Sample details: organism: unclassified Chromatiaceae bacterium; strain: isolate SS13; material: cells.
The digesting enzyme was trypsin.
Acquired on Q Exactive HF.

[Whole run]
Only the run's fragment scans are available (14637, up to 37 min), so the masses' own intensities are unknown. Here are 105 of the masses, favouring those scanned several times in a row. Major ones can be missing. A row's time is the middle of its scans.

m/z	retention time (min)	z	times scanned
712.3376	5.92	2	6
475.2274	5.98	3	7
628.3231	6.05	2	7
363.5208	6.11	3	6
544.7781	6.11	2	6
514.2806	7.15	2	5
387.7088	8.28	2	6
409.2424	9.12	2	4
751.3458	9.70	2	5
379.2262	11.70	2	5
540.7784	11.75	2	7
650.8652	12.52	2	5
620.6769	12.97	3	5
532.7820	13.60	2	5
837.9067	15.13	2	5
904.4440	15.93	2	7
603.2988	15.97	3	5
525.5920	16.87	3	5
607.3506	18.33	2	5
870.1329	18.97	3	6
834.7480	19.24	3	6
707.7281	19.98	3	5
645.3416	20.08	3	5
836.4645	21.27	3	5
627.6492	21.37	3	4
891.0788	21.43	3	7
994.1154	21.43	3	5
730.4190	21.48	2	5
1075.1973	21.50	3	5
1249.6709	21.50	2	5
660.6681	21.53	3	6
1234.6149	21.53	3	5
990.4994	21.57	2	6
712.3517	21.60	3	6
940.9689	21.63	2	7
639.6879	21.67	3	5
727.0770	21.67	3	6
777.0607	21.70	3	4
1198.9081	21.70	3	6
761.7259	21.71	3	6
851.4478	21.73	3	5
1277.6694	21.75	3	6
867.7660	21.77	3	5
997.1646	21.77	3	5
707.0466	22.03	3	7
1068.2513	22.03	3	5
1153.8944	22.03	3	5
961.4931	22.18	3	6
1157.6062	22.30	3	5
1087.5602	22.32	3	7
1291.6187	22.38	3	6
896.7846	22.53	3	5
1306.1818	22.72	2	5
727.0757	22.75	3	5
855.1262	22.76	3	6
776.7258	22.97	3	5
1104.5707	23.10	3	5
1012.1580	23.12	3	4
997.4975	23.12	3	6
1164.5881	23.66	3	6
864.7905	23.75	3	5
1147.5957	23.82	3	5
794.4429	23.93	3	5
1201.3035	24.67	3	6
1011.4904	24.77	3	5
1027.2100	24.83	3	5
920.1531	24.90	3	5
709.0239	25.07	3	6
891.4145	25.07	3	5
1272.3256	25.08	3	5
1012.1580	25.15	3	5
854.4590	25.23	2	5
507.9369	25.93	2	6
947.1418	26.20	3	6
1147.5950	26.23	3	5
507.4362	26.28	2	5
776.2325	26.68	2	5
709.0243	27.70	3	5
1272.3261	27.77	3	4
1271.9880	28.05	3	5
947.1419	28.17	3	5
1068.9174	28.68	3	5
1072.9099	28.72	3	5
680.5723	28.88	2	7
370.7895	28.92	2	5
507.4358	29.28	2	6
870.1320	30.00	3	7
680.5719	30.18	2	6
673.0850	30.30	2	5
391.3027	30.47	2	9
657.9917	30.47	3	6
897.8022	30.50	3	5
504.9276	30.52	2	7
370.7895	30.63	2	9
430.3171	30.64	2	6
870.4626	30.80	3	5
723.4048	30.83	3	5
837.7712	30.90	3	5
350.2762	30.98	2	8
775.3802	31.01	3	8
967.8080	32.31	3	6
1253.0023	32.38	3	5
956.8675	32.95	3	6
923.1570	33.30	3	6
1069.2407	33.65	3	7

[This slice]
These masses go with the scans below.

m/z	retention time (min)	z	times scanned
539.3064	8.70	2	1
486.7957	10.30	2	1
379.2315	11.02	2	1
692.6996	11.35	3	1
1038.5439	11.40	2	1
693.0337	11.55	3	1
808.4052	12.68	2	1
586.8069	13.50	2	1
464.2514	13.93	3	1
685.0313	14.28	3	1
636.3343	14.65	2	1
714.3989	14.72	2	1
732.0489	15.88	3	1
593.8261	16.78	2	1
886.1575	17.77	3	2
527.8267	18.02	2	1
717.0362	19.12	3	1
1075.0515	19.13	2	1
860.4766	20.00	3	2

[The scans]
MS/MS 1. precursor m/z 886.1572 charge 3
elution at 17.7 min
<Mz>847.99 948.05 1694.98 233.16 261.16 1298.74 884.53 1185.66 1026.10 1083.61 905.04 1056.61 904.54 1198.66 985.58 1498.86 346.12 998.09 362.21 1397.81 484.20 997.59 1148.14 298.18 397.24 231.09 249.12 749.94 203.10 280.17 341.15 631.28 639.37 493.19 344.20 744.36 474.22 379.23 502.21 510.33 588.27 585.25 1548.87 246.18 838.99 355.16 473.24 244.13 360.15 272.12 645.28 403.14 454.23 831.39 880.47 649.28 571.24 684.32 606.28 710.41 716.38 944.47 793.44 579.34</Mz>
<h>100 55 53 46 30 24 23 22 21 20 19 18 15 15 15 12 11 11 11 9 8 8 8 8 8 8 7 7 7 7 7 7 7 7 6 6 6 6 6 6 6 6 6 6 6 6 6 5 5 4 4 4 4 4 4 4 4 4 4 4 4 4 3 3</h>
Interpreted peaks: {"a2": 233.16, "GVS internal": 244.13, "y2": 246.18, "FT internal": 249.12, "b2": 261.16, "DGV internal": 272.12, "SIP-H2O internal": 280.17, "SIP internal": 298.18, "b3-H2O": 344.20, "TED internal": 346.12, "b3": 362.21, "VSIP internal": 397.24, "TEDG internal": 403.14, "b4-H2O": 473.24, "FTED internal": 493.19, "PVTVI internal": 510.33, "b5-H2O": 588.27, "b5": 606.28, "PVTVIE internal": 639.37, "b6-H2O": 645.28, "b7-H2O": 744.36, "y14++": 749.94, "b8-H2O": 831.39, "y16-H2O++": 838.99, "y16++": 847.99, "y8": 884.53, "y17++": 904.54, "y17++ isotope": 905.04, "b9-H2O": 944.47, "y18++": 948.05, "y9": 985.58, "y19++": 997.59, "y19++ isotope": 998.09, "y20++": 1026.10, "y10": 1056.61, "y21++": 1083.61, "y22++": 1148.14, "y11": 1185.66, "y23++": 1198.66, "y12": 1298.74, "y13": 1397.81, "y14": 1498.86, "y16": 1694.98}
Sequence: IFTEDGVSIPVTVIEATPNRVTAVK, secure

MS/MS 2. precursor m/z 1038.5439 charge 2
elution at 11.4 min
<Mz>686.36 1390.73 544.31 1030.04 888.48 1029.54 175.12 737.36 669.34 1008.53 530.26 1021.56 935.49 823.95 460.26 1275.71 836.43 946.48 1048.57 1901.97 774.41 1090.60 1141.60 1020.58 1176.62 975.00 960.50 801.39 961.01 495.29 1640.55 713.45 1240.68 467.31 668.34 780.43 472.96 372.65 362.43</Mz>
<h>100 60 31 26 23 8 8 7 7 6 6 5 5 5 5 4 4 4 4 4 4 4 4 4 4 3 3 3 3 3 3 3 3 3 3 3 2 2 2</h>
Interpreted peaks: {"y1": 175.12, "y3": 460.26, "y5-H2O": 668.34, "y5-NH3": 669.34, "y5": 686.36, "b7": 737.36, "y13++": 774.41, "y6": 801.39, "y14++": 823.95, "b8": 836.43, "y15++": 888.48, "b9": 935.49, "a10": 1020.58, "parent-H2O++": 1029.54, "parent-NH3++": 1030.04, "b10": 1048.57, "y9": 1141.60, "b11": 1176.62, "y10": 1240.68, "b12": 1275.71, "b13": 1390.73, "b17": 1901.97}
Sequence: KGDEVHAVVLQVDPERER, secure

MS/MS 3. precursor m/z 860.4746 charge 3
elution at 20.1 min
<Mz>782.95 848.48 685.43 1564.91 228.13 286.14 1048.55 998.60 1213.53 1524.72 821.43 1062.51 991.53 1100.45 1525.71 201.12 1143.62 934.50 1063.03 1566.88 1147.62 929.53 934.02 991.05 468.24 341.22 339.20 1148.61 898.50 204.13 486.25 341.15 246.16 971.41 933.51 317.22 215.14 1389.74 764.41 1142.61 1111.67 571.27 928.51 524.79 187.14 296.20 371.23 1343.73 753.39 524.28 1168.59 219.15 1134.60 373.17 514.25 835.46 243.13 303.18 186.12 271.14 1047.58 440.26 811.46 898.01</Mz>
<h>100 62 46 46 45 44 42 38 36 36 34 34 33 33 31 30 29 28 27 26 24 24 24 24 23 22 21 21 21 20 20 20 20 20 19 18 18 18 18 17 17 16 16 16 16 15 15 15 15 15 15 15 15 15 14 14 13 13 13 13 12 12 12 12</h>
Interpreted peaks: {"b2": 201.12, "LGD internal": 286.14, "b3-H2O": 296.20, "y3": 317.22, "PQD internal": 341.15, "LIN internal": 341.22, "b4": 371.23, "SLGD internal": 373.17, "b5-H2O": 468.24, "b5": 486.25, "y7": 685.43, "y15++": 782.95, "y16++": 848.48, "y17++": 898.01, "y17++ isotope": 898.50, "y18++": 933.51, "y18++ isotope": 934.02, "y19++": 991.05, "y10": 998.60, "y20++": 1047.58, "y11": 1111.67, "y15": 1564.91}
Sequence: LSLGDLDAVMPQDLINAKPISAAVK, secure

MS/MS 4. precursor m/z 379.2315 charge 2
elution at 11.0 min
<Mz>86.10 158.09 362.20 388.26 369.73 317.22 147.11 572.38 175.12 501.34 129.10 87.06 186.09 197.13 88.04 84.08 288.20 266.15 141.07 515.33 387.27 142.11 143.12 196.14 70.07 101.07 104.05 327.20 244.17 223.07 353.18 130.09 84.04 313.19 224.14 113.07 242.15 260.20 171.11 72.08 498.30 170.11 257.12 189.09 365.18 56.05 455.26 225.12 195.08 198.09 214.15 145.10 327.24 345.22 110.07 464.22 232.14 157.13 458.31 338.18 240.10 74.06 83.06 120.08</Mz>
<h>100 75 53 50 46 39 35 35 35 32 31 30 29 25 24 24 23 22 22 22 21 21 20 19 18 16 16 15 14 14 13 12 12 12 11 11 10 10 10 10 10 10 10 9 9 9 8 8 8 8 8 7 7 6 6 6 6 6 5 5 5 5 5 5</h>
Interpreted peaks: {"imm(K-NH3)": 84.08, "imm(L/I)": 86.10, "a1": 87.06, "y1-H2O": 129.10, "y1-NH3": 130.09, "y1": 147.11, "a2": 158.09, "b2": 186.09, "b3-NH3": 240.10, "LAG internal": 242.15, "b3": 257.12, "y2": 260.20, "ALAG internal": 313.19, "y3": 317.22, "AALA internal": 327.20, "b4-NH3": 353.18, "y4": 388.26, "y5": 501.34, "y6": 572.38}
Sequence: NAALAGLK, probable

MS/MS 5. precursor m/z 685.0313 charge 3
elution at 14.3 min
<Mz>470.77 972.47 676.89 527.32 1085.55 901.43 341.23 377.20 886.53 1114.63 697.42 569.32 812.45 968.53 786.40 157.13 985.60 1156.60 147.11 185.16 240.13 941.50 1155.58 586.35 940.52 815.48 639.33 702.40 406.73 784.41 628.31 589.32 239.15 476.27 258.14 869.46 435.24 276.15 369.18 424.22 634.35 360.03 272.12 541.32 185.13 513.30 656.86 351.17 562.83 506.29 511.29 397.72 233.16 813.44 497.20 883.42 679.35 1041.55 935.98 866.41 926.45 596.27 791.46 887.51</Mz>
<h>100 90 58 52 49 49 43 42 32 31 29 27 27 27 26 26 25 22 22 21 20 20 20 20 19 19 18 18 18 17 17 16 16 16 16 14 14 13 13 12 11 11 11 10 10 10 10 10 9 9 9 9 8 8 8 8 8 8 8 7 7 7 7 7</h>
Interpreted peaks: {"y1": 147.11, "a2": 157.13, "b2": 185.13, "y2-H2O": 258.14, "DGV internal": 272.12, "y2": 276.15, "b3": 341.23, "y3": 377.20, "b7-H2O++": 397.72, "b7++": 406.73, "b8++": 435.24, "y4": 476.27, "ADFY internal": 497.20, "RPMK internal": 513.30, "b5": 569.32, "PMKDGV internal": 628.31, "b12++": 634.35, "y5": 639.33, "parent-NH3+++": 679.35, "b6": 697.42, "y6": 786.40, "b7": 812.45, "b8": 869.46, "y7-H2O": 883.42, "y7": 901.43, "b9": 968.53, "y8": 972.47, "y9": 1085.55}
Sequence: AIRPMKDGVIADFYVTEK, secure

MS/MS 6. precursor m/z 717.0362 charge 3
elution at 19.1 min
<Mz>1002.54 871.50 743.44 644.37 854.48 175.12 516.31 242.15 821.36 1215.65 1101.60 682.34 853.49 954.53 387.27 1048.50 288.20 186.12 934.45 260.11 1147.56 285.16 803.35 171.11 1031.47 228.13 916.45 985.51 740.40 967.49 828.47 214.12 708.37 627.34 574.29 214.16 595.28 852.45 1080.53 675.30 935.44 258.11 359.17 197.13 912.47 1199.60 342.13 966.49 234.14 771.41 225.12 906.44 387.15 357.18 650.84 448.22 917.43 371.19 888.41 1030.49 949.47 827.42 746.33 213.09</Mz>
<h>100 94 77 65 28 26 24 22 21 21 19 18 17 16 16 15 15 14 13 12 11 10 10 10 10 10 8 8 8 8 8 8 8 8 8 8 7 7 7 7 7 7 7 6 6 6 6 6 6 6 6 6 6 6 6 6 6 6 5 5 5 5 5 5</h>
Interpreted peaks: {"GI internal": 171.11, "y1": 175.12, "NV-CO internal": 186.12, "NV internal": 214.12, "a2": 214.16, "b2-NH3": 225.12, "IN internal": 228.13, "b2": 242.15, "QE internal": 258.11, "MQ internal": 260.11, "GIN internal": 285.16, "y2": 288.20, "VQE internal": 357.18, "VMQ internal": 359.17, "b3": 371.19, "QEE internal": 387.15, "y3": 387.27, "YGIN internal": 448.22, "y4": 516.31, "y5-NH3": 627.34, "y5": 644.37, "y6": 743.44, "b6-H2O": 746.33, "b7-H2O": 803.35, "b7": 821.36, "y7-H2O": 853.49, "y7-NH3": 854.48, "y7": 871.50, "b8-H2O": 916.45, "b8-NH3": 917.43, "b8": 934.45, "y8-NH3": 985.51, "y8": 1002.54, "b9-H2O": 1030.49, "b9-NH3": 1031.47, "b9": 1048.50, "y9": 1101.60, "b10": 1147.56, "y10": 1215.65}
Sequence: LQEETYGINVMQVQEVLR, secure

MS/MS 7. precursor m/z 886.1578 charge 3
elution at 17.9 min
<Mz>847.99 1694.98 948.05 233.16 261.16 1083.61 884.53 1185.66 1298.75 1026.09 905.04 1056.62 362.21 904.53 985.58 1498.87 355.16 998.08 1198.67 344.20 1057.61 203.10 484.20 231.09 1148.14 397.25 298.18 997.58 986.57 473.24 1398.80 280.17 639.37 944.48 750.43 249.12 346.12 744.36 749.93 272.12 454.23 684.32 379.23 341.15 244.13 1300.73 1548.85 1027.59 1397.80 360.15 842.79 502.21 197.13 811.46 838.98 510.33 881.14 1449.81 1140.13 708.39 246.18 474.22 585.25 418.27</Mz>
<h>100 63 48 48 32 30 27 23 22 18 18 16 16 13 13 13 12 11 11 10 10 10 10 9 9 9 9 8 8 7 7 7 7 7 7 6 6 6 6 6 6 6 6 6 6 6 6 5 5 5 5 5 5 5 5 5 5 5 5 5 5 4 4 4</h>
Same precursor as scan 1 and at about the same time. Recurring here: that scan's y16++, y17++, y18++, y19++, y20++, y21++, y22++ and y23++.
Interpreted peaks: {"PV internal": 197.13, "a2": 233.16, "GVS internal": 244.13, "y2": 246.18, "FT internal": 249.12, "b2": 261.16, "DGV internal": 272.12, "SIP-H2O internal": 280.17, "SIP internal": 298.18, "b3-H2O": 344.20, "TED internal": 346.12, "b3": 362.21, "VSIP internal": 397.25, "y4": 418.27, "b4-H2O": 473.24, "PVTVI internal": 510.33, "PVTVIE internal": 639.37, "b7-H2O": 744.36, "y14++": 749.93, "y14++ isotope": 750.43, "y16-H2O++": 838.98, "y16++": 847.99, "y8": 884.53, "y17++": 904.53, "y17++ isotope": 905.04, "b9-H2O": 944.48, "y18++": 948.05, "y9": 985.58, "y19++": 997.58, "y19++ isotope": 998.08, "y20++": 1026.09, "y10": 1056.62, "y21++": 1083.61, "y22++": 1148.14, "y11": 1185.66, "y23++": 1198.67, "y12": 1298.75, "y13": 1397.80, "y13 isotope": 1398.80, "y14": 1498.87, "y16": 1694.98}
Sequence: IFTEDGVSIPVTVIEATPNRVTAVK, secure

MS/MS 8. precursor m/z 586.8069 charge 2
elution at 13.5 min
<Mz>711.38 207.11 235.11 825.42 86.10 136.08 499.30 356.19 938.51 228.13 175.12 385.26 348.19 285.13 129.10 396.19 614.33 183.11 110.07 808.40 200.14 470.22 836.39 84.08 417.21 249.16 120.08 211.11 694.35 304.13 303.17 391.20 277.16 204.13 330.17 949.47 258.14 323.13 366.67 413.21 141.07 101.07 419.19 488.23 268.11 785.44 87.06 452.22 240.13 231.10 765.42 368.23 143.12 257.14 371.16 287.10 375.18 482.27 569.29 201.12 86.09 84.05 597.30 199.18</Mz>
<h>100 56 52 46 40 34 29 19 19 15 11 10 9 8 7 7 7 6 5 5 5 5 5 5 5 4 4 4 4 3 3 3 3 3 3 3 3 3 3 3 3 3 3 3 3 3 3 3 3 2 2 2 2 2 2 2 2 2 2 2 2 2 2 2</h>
Interpreted peaks: {"imm(L/I)": 86.10, "imm(N)": 87.06, "imm(Y)": 136.08, "y1": 175.12, "LN-CO internal": 200.14, "a2": 207.11, "LN internal": 228.13, "b2": 235.11, "YL-CO internal": 249.16, "YL internal": 277.16, "b3": 348.19, "y6++": 356.19, "y3-NH3": 368.23, "y3": 385.26, "YLN internal": 391.20, "y7++": 413.21, "y4-NH3": 482.27, "y4": 499.30, "y5-NH3": 597.30, "y5": 614.33, "y6-NH3": 694.35, "y6": 711.38, "y7-NH3": 808.40, "y7": 825.42, "y8": 938.51}
Sequence: AYLNPDNPLR, secure

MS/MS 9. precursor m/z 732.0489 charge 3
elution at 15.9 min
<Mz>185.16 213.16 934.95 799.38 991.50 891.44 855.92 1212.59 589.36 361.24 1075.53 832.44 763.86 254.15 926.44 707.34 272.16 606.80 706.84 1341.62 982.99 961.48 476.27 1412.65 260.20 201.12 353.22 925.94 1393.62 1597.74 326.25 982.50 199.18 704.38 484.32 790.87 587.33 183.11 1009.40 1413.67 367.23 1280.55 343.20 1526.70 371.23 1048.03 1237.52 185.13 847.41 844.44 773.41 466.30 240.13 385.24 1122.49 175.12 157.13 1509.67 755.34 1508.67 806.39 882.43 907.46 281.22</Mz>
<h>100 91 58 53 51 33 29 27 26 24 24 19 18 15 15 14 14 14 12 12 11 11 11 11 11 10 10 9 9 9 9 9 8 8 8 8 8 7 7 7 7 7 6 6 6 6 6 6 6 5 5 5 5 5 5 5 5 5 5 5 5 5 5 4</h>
Interpreted peaks: {"AI-CO internal": 157.13, "LS-H2O internal": 183.11, "AI internal": 185.13, "a2": 185.16, "LS internal": 201.12, "b2": 213.16, "LSA-H2O internal": 254.15, "y2": 260.20, "LSA internal": 272.16, "b3": 326.25, "SAIA internal": 343.20, "y3": 361.24, "LLSA internal": 385.24, "b5-H2O": 466.30, "y4": 476.27, "b5": 484.32, "y5": 589.36, "y11++": 606.80, "y6": 704.38, "y13++": 706.84, "y13++ isotope": 707.34, "y14-NH3++": 755.34, "y14++": 763.86, "y15-NH3++": 790.87, "y15++": 799.38, "y8": 832.44, "y16-NH3++": 847.41, "y16++": 855.92, "y17-H2O++": 882.43, "y17++": 891.44, "y18-H2O++": 925.94, "y18-NH3++": 926.44, "y18++": 934.95, "y9": 961.48, "y19-H2O++": 982.50, "y19-NH3++": 982.99, "y19++": 991.50, "y20++": 1048.03, "y10": 1075.53, "y11": 1212.59, "y12": 1341.62, "y13": 1412.65, "y14-NH3": 1509.67, "y14": 1526.70, "y15": 1597.74}
Sequence: VLLSAIANAEHNEGADIDTLK, secure

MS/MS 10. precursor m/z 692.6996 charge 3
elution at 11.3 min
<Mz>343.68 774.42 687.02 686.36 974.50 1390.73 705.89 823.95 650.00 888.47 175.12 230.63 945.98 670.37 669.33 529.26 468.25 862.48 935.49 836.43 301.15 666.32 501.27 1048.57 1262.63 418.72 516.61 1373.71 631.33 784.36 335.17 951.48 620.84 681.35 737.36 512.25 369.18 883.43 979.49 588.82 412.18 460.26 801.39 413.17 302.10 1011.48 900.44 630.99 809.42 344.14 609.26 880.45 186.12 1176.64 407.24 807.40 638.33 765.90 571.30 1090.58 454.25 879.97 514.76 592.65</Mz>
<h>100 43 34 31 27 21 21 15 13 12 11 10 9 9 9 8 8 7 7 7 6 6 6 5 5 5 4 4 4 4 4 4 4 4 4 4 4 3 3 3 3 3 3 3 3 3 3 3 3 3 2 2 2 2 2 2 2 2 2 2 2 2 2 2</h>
The same neutral mass as scan 2, at another charge and at about the same time. Shared peaks include that scan's b13, y1, y3, y5, y6, y13++, y14++ and y15++.
Interpreted peaks: {"y1": 175.12, "b2": 186.12, "y3++": 230.63, "b3": 301.15, "GDE internal": 302.10, "y5-NH3++": 335.17, "y5++": 343.68, "b7++": 369.18, "VHAV internal": 407.24, "b4-H2O": 412.18, "b4-NH3": 413.17, "b8++": 418.72, "y3": 460.26, "b9++": 468.25, "a5": 501.27, "PERE internal": 512.25, "y8++": 514.76, "b5": 529.26, "y9++": 571.30, "b11++": 588.82, "y15+++": 592.65, "y10++": 620.84, "y16+++": 630.99, "y16+++ isotope": 631.33, "y17+++": 650.00, "b6": 666.32, "y5-NH3": 669.33, "y11++": 670.37, "y5": 686.36, "parent-NH3+++": 687.02, "y12++": 705.89, "b7": 737.36, "y13-NH3++": 765.90, "y13++": 774.42, "y6-NH3": 784.36, "y6": 801.39, "y14++": 823.95, "b8": 836.43, "y7-NH3": 883.43, "y15++": 888.47, "y7": 900.44, "b9": 935.49, "y16++": 945.98, "b17++": 951.48, "y17++": 974.50, "y8-NH3": 1011.48, "b10": 1048.57, "b11": 1176.64, "b13-NH3": 1373.71, "b13": 1390.73}
Sequence: KGDEVHAVVLQVDPERER, secure

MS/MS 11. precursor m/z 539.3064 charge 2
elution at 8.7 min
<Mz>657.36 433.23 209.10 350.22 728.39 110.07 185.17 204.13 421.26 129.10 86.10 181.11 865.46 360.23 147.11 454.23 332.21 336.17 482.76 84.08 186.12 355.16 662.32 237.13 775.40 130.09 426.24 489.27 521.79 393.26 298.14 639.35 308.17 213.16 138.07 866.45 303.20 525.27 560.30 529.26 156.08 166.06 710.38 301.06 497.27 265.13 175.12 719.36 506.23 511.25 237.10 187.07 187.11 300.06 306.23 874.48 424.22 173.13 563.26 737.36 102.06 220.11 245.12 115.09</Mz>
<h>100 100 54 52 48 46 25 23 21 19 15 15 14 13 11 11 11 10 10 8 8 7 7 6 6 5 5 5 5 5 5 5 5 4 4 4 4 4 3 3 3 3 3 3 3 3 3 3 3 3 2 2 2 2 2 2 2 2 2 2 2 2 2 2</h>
Interpreted peaks: {"imm(K-NH3)": 84.08, "imm(L/I)": 86.10, "imm(E)": 102.06, "imm(H)": 110.07, "y1-H2O": 129.10, "y1-NH3": 130.09, "y1": 147.11, "HA-CO internal": 181.11, "a2": 185.17, "y2-H2O": 186.12, "EG internal": 187.07, "y2-NH3": 187.11, "y2": 204.13, "HA internal": 209.10, "b2": 213.16, "VH internal": 237.13, "PAE internal": 298.14, "y3": 303.20, "VHA internal": 308.17, "b3-H2O": 332.21, "b3": 350.22, "PAEG internal": 355.16, "y4": 360.23, "a4": 393.26, "b4": 421.26, "y9-H2O++": 424.22, "y9++": 433.23, "PAEGV internal": 454.23, "y10++": 482.76, "y5": 489.27, "PAEGVG internal": 511.25, "y6": 560.30, "y7-H2O": 639.35, "y7": 657.36, "y8-H2O": 710.38, "y8": 728.39, "b8": 775.40, "y9": 865.46, "b9": 874.48}
Sequence: LVHAPAEGVGK, secure

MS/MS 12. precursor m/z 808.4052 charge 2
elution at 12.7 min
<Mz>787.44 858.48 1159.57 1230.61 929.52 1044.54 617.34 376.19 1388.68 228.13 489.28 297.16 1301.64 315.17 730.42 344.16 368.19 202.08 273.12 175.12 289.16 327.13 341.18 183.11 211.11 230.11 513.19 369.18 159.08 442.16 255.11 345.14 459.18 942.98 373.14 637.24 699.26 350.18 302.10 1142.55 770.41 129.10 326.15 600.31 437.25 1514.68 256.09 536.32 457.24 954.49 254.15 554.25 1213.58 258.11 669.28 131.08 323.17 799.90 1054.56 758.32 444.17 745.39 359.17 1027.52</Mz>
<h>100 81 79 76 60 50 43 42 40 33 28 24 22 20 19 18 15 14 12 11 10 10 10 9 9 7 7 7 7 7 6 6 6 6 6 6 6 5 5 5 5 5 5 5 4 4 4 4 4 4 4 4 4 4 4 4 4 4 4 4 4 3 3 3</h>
Interpreted peaks: {"SA-CO internal": 131.08, "SA internal": 159.08, "y1": 175.12, "NS internal": 202.08, "b2-NH3": 211.11, "b2": 228.13, "SAA internal": 230.11, "NSA-H2O internal": 255.11, "AAD internal": 258.11, "NSA internal": 273.12, "y2": 289.16, "b3-H2O": 297.16, "ADD internal": 302.10, "b3": 315.17, "NSAA internal": 344.16, "SAAD internal": 345.14, "y3-NH3": 359.17, "b4-H2O": 368.19, "b4-NH3": 369.18, "AADD internal": 373.14, "y3": 376.19, "b5": 457.24, "y4": 489.28, "y5-NH3": 600.31, "y5": 617.34, "b7-H2O": 669.28, "y6": 730.42, "y7-NH3": 770.41, "y7": 787.44, "parent-NH3++": 799.90, "y8": 858.48, "y9": 929.52, "y10-NH3": 1027.52, "y10": 1044.54, "y11-NH3": 1142.55, "y11": 1159.57, "y12-NH3": 1213.58, "y12": 1230.61, "y13": 1301.64, "y14": 1388.68}
Sequence: INSAADDAAGLQISNR, secure

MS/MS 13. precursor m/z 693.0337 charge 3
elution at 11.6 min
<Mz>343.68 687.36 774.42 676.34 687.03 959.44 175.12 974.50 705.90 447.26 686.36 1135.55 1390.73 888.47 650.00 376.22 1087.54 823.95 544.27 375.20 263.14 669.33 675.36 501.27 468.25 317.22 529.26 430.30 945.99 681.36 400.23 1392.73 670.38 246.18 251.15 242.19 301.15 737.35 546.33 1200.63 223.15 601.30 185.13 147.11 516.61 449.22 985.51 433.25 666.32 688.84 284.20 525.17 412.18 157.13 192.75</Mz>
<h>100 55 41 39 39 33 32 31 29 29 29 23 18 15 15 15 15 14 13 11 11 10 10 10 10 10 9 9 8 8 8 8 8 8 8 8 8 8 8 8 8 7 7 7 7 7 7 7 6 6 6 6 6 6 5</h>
Interpreted peaks: {"y1": 175.12, "b3": 301.15, "y5++": 343.68, "b4-H2O": 412.18, "b9++": 468.25, "a5": 501.27, "b5": 529.26, "y17+++": 650.00, "b6": 666.32, "y5-NH3": 669.33, "y11++": 670.38, "y5": 686.36, "parent-NH3+++": 687.03, "b13-NH3++": 687.36, "y12++": 705.90, "b7": 737.35, "y13++": 774.42, "y14++": 823.95, "y15++": 888.47, "y16++": 945.99, "y17++": 974.50, "b13": 1390.73}
Sequence: KGDEVHAVVLQVDPERER via the M+1 peak, secure

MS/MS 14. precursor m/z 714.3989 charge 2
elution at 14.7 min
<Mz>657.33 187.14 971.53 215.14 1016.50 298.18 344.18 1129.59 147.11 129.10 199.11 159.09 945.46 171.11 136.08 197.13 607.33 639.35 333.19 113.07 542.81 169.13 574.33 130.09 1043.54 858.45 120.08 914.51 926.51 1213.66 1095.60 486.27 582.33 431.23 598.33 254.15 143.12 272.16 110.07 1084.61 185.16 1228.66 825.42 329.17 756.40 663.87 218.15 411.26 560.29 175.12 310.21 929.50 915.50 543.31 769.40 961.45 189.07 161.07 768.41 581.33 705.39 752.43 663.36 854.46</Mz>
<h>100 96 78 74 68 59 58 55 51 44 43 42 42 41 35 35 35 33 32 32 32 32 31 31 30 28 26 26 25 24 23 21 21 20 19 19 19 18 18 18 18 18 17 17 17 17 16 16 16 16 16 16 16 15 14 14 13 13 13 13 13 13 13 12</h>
Interpreted peaks: none made
Sequence: unidentified

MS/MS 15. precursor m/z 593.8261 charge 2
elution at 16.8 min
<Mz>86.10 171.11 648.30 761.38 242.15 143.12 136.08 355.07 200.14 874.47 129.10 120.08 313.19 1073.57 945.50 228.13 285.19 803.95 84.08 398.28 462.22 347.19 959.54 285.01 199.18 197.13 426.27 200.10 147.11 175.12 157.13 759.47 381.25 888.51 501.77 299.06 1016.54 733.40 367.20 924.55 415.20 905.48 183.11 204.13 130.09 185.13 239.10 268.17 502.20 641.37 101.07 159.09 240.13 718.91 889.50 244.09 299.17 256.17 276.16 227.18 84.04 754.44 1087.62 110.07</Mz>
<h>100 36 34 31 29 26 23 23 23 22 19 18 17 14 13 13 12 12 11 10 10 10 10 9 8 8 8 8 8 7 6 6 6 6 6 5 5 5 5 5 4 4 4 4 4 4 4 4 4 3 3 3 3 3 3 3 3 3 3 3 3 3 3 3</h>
Interpreted peaks: {"imm(E-H2O)": 84.04, "imm(K-NH3)": 84.08, "imm(L/I)": 86.10, "y1-H2O": 129.10, "y1-NH3": 130.09, "a2": 143.12, "y1": 147.11, "AL-CO internal": 157.13, "imm(W)": 159.09, "b2": 171.11, "AL internal": 185.13, "LI-CO internal": 199.18, "GAA internal": 200.10, "LI internal": 227.18, "b3": 242.15, "AAL internal": 256.17, "y2": 276.16, "a4": 285.19, "b4": 313.19, "y3": 347.19, "a5": 398.28, "IWD internal": 415.20, "b5": 426.27, "y4": 462.22, "WDAE internal": 502.20, "y5": 648.30, "y6": 761.38, "y7": 874.47, "y8": 945.50, "y9": 1016.54, "y10": 1073.57}
Sequence: LGAALIWDAEK, secure

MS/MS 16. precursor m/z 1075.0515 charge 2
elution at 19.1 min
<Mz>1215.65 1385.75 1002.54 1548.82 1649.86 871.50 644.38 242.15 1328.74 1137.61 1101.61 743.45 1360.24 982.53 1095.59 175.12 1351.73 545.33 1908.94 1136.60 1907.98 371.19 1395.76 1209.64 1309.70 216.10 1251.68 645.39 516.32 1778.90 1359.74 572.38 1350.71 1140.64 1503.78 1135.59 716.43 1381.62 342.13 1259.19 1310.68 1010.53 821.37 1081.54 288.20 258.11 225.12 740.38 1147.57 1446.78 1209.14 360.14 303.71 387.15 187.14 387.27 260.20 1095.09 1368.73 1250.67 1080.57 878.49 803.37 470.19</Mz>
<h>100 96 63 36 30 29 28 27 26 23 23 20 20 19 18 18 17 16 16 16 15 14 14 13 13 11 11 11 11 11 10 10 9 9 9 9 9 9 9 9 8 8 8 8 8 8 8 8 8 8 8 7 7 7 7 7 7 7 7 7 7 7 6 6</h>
The same neutral mass as scan 6, in a different charge state and at about the same time. Recurring here: that scan's y3, y4, y5, y6, y7, y8, y9 and y10.
Interpreted peaks: {"y1": 175.12, "b2-NH3": 225.12, "b2": 242.15, "QE internal": 258.11, "y2": 288.20, "EET-H2O internal": 342.13, "EET internal": 360.14, "b3": 371.19, "QEE internal": 387.15, "y3": 387.27, "y4": 516.32, "y5": 644.38, "y6": 743.45, "b7-H2O": 803.37, "b7": 821.37, "y7": 871.50, "y8": 1002.54, "y9": 1101.61, "b10": 1147.57, "y10": 1215.65, "y11": 1328.74, "y12-NH3": 1368.73, "y12": 1385.75, "y13": 1548.82, "y14": 1649.86, "y15": 1778.90}
Sequence: LQEETYGINVMQVQEVLR, secure

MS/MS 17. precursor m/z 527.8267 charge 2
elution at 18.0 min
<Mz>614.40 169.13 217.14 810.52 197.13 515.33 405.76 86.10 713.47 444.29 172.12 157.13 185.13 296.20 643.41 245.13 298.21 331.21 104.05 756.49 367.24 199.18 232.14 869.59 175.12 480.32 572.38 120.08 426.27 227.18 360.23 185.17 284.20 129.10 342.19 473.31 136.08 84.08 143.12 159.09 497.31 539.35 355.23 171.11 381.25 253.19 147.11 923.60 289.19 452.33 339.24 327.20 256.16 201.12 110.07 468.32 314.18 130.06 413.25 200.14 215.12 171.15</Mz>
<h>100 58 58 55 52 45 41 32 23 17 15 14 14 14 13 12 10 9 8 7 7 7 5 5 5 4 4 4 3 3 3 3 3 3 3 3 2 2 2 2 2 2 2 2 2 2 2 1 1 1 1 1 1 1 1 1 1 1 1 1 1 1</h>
Interpreted peaks: {"imm(L/I)": 86.10, "imm(M)": 104.05, "VA-CO internal": 143.12, "PV-CO internal": 169.13, "VA internal": 171.11, "y1": 175.12, "PV internal": 197.13, "y2-NH3": 215.12, "a2": 217.14, "y2": 232.14, "b2": 245.13, "VAL internal": 284.20, "PVV internal": 296.20, "y3-NH3": 314.18, "y3": 331.21, "b3": 342.19, "PVVA internal": 367.24, "y8++": 405.76, "y4": 444.29, "PVVAL internal": 480.32, "y5": 515.33, "y6": 614.40, "y7": 713.47, "y8": 810.52, "y9": 923.60}
Sequence: MLPVVALVGR, favoured; or MIPVVALVGR, outside chance
These differ only by I and L, which have the same mass.
Apparently also in the isolation window: AILIAVIAAAK (2+, m/z 527.36): y1 147.11, b2 185.13, y3 289.19, b3 298.21, y4 360.23, y5 473.31, y6 572.38, y7 643.41, y9 869.59

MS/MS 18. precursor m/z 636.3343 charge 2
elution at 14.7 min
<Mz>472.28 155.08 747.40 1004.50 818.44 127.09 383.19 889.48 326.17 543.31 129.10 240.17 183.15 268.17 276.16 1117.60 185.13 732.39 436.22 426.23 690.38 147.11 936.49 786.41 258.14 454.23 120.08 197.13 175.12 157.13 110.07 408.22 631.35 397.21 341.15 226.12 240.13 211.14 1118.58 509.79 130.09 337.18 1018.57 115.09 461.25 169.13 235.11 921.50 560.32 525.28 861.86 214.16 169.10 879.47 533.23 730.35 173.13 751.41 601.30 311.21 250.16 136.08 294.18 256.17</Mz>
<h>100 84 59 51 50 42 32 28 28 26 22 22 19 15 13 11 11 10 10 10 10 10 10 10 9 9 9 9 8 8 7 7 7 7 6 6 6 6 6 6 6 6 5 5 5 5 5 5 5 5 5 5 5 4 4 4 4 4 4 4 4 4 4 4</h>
Interpreted peaks: {"imm(F)": 120.08, "a2": 127.09, "y1-H2O": 129.10, "y1-NH3": 130.09, "y1": 147.11, "b2": 155.08, "AP internal": 169.10, "PV-CO internal": 169.13, "PI-CO internal": 183.15, "PV internal": 197.13, "PI internal": 211.14, "a3": 240.17, "b3-H2O": 250.16, "y2-H2O": 258.14, "b3": 268.17, "y2": 276.16, "PID internal": 326.17, "y6-NH3++": 337.18, "b4": 383.19, "PIDA internal": 397.21, "a5": 426.23, "b5-H2O": 436.22, "b5": 454.23, "y4": 472.28, "y5": 543.31, "y6": 690.38, "y7": 747.40, "y8": 818.44, "y9": 889.48, "y10": 1004.50, "y11": 1117.60}
Sequence: GPIDAAGFAPVEK, secure

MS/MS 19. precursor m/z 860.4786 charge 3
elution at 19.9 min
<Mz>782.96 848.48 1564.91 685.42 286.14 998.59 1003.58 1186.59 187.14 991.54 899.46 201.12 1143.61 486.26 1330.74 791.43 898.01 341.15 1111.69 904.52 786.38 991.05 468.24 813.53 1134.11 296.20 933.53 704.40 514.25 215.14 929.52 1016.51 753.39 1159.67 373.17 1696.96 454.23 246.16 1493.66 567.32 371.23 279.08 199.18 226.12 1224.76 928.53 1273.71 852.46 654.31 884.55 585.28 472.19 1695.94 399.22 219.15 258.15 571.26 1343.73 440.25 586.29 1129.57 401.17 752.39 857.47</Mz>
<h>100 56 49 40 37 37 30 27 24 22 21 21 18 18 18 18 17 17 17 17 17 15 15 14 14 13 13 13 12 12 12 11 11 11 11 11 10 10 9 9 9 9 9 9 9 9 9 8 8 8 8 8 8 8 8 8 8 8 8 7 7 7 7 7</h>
The same precursor as scan 3 and at about the same time. Shared peaks include that scan's y10, y11, y15, y15++, y16++, y17++, y18++ and y19++.
Interpreted peaks: {"b2": 201.12, "PQ internal": 226.12, "SLG internal": 258.15, "LGD internal": 286.14, "b3-H2O": 296.20, "PQD internal": 341.15, "b4": 371.23, "SLGD internal": 373.17, "LGDL internal": 399.22, "GDLD internal": 401.17, "PISAA internal": 440.25, "PQDL internal": 454.23, "b5-H2O": 468.24, "b5": 486.26, "PQDLI internal": 567.32, "y7": 685.42, "y15++": 782.96, "y8": 813.53, "y16++": 848.48, "y9": 884.55, "y17++": 898.01, "y18++": 933.53, "y19++": 991.05, "y19++ isotope": 991.54, "y10": 998.59, "y11": 1111.69, "y12": 1224.76, "y15": 1564.91, "y16": 1695.94}
Sequence: LSLGDLDAVMPQDLINAKPISAAVK, secure

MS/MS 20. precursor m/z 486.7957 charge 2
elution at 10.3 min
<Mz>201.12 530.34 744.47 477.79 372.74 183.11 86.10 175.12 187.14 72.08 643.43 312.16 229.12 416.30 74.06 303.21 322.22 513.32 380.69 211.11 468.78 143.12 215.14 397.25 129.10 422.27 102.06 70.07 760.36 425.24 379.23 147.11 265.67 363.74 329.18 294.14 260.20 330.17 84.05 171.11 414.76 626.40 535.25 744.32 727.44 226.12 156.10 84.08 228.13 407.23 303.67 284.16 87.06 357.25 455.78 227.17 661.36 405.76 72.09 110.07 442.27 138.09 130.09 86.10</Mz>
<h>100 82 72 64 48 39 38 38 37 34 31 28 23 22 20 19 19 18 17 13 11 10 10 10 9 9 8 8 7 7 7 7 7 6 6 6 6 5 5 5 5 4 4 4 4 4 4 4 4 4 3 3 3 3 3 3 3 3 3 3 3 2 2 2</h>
Interpreted peaks: {"imm(V)": 72.08, "imm(T)": 74.06, "imm(E-H2O)": 84.05, "imm(K-NH3)": 84.08, "imm(L/I)": 86.10, "imm(N)": 87.06, "a1": 102.06, "y1": 175.12, "TL-CO internal": 187.14, "a2": 201.12, "b2-H2O": 211.11, "TL internal": 215.14, "LN internal": 228.13, "b2": 229.12, "y4++": 265.67, "y2": 303.21, "b3-H2O": 312.16, "y5++": 322.22, "TLN internal": 329.18, "b3": 330.17, "y6-H2O++": 363.74, "y6++": 372.74, "y3": 416.30, "y7++": 422.27, "b4-H2O": 425.24, "TLNI internal": 442.27, "parent-H2O++": 477.79, "y4-NH3": 513.32, "y4": 530.34, "y5-NH3": 626.40, "y5": 643.43, "y6-NH3": 727.44, "y6": 744.47}
Sequence: EVTLNIKR, secure

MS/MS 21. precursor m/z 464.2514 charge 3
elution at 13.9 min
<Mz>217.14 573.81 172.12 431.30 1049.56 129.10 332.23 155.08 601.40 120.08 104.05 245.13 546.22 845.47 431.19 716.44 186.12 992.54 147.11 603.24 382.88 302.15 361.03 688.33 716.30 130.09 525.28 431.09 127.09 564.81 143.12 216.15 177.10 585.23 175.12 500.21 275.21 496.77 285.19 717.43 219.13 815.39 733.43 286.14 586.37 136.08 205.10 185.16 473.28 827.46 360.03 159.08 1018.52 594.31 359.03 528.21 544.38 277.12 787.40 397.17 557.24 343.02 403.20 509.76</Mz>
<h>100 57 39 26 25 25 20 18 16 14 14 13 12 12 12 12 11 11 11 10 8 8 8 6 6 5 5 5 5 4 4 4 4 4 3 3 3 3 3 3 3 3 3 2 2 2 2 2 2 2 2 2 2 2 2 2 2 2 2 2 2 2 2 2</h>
Interpreted peaks: none made
Sequence: unassigned

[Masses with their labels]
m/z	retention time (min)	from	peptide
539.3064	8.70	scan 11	LVHAPAEGVGK
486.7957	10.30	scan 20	EVTLNIKR
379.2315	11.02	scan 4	NAALAGLK
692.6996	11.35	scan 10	KGDEVHAVVLQVDPERER
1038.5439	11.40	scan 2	KGDEVHAVVLQVDPERER
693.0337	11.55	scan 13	KGDEVHAVVLQVDPERER via the M+1 peak
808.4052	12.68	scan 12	INSAADDAAGLQISNR
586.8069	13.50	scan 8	AYLNPDNPLR
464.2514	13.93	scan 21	unknown
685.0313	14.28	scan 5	AIRPMKDGVIADFYVTEK
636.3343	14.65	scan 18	GPIDAAGFAPVEK
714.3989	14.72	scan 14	unknown
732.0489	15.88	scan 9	VLLSAIANAEHNEGADIDTLK
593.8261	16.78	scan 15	LGAALIWDAEK
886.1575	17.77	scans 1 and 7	IFTEDGVSIPVTVIEATPNRVTAVK
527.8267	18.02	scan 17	MLPVVALVGR (I or L uncertain)
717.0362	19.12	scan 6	LQEETYGINVMQVQEVLR
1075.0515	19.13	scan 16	LQEETYGINVMQVQEVLR
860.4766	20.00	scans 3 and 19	LSLGDLDAVMPQDLINAKPISAAVK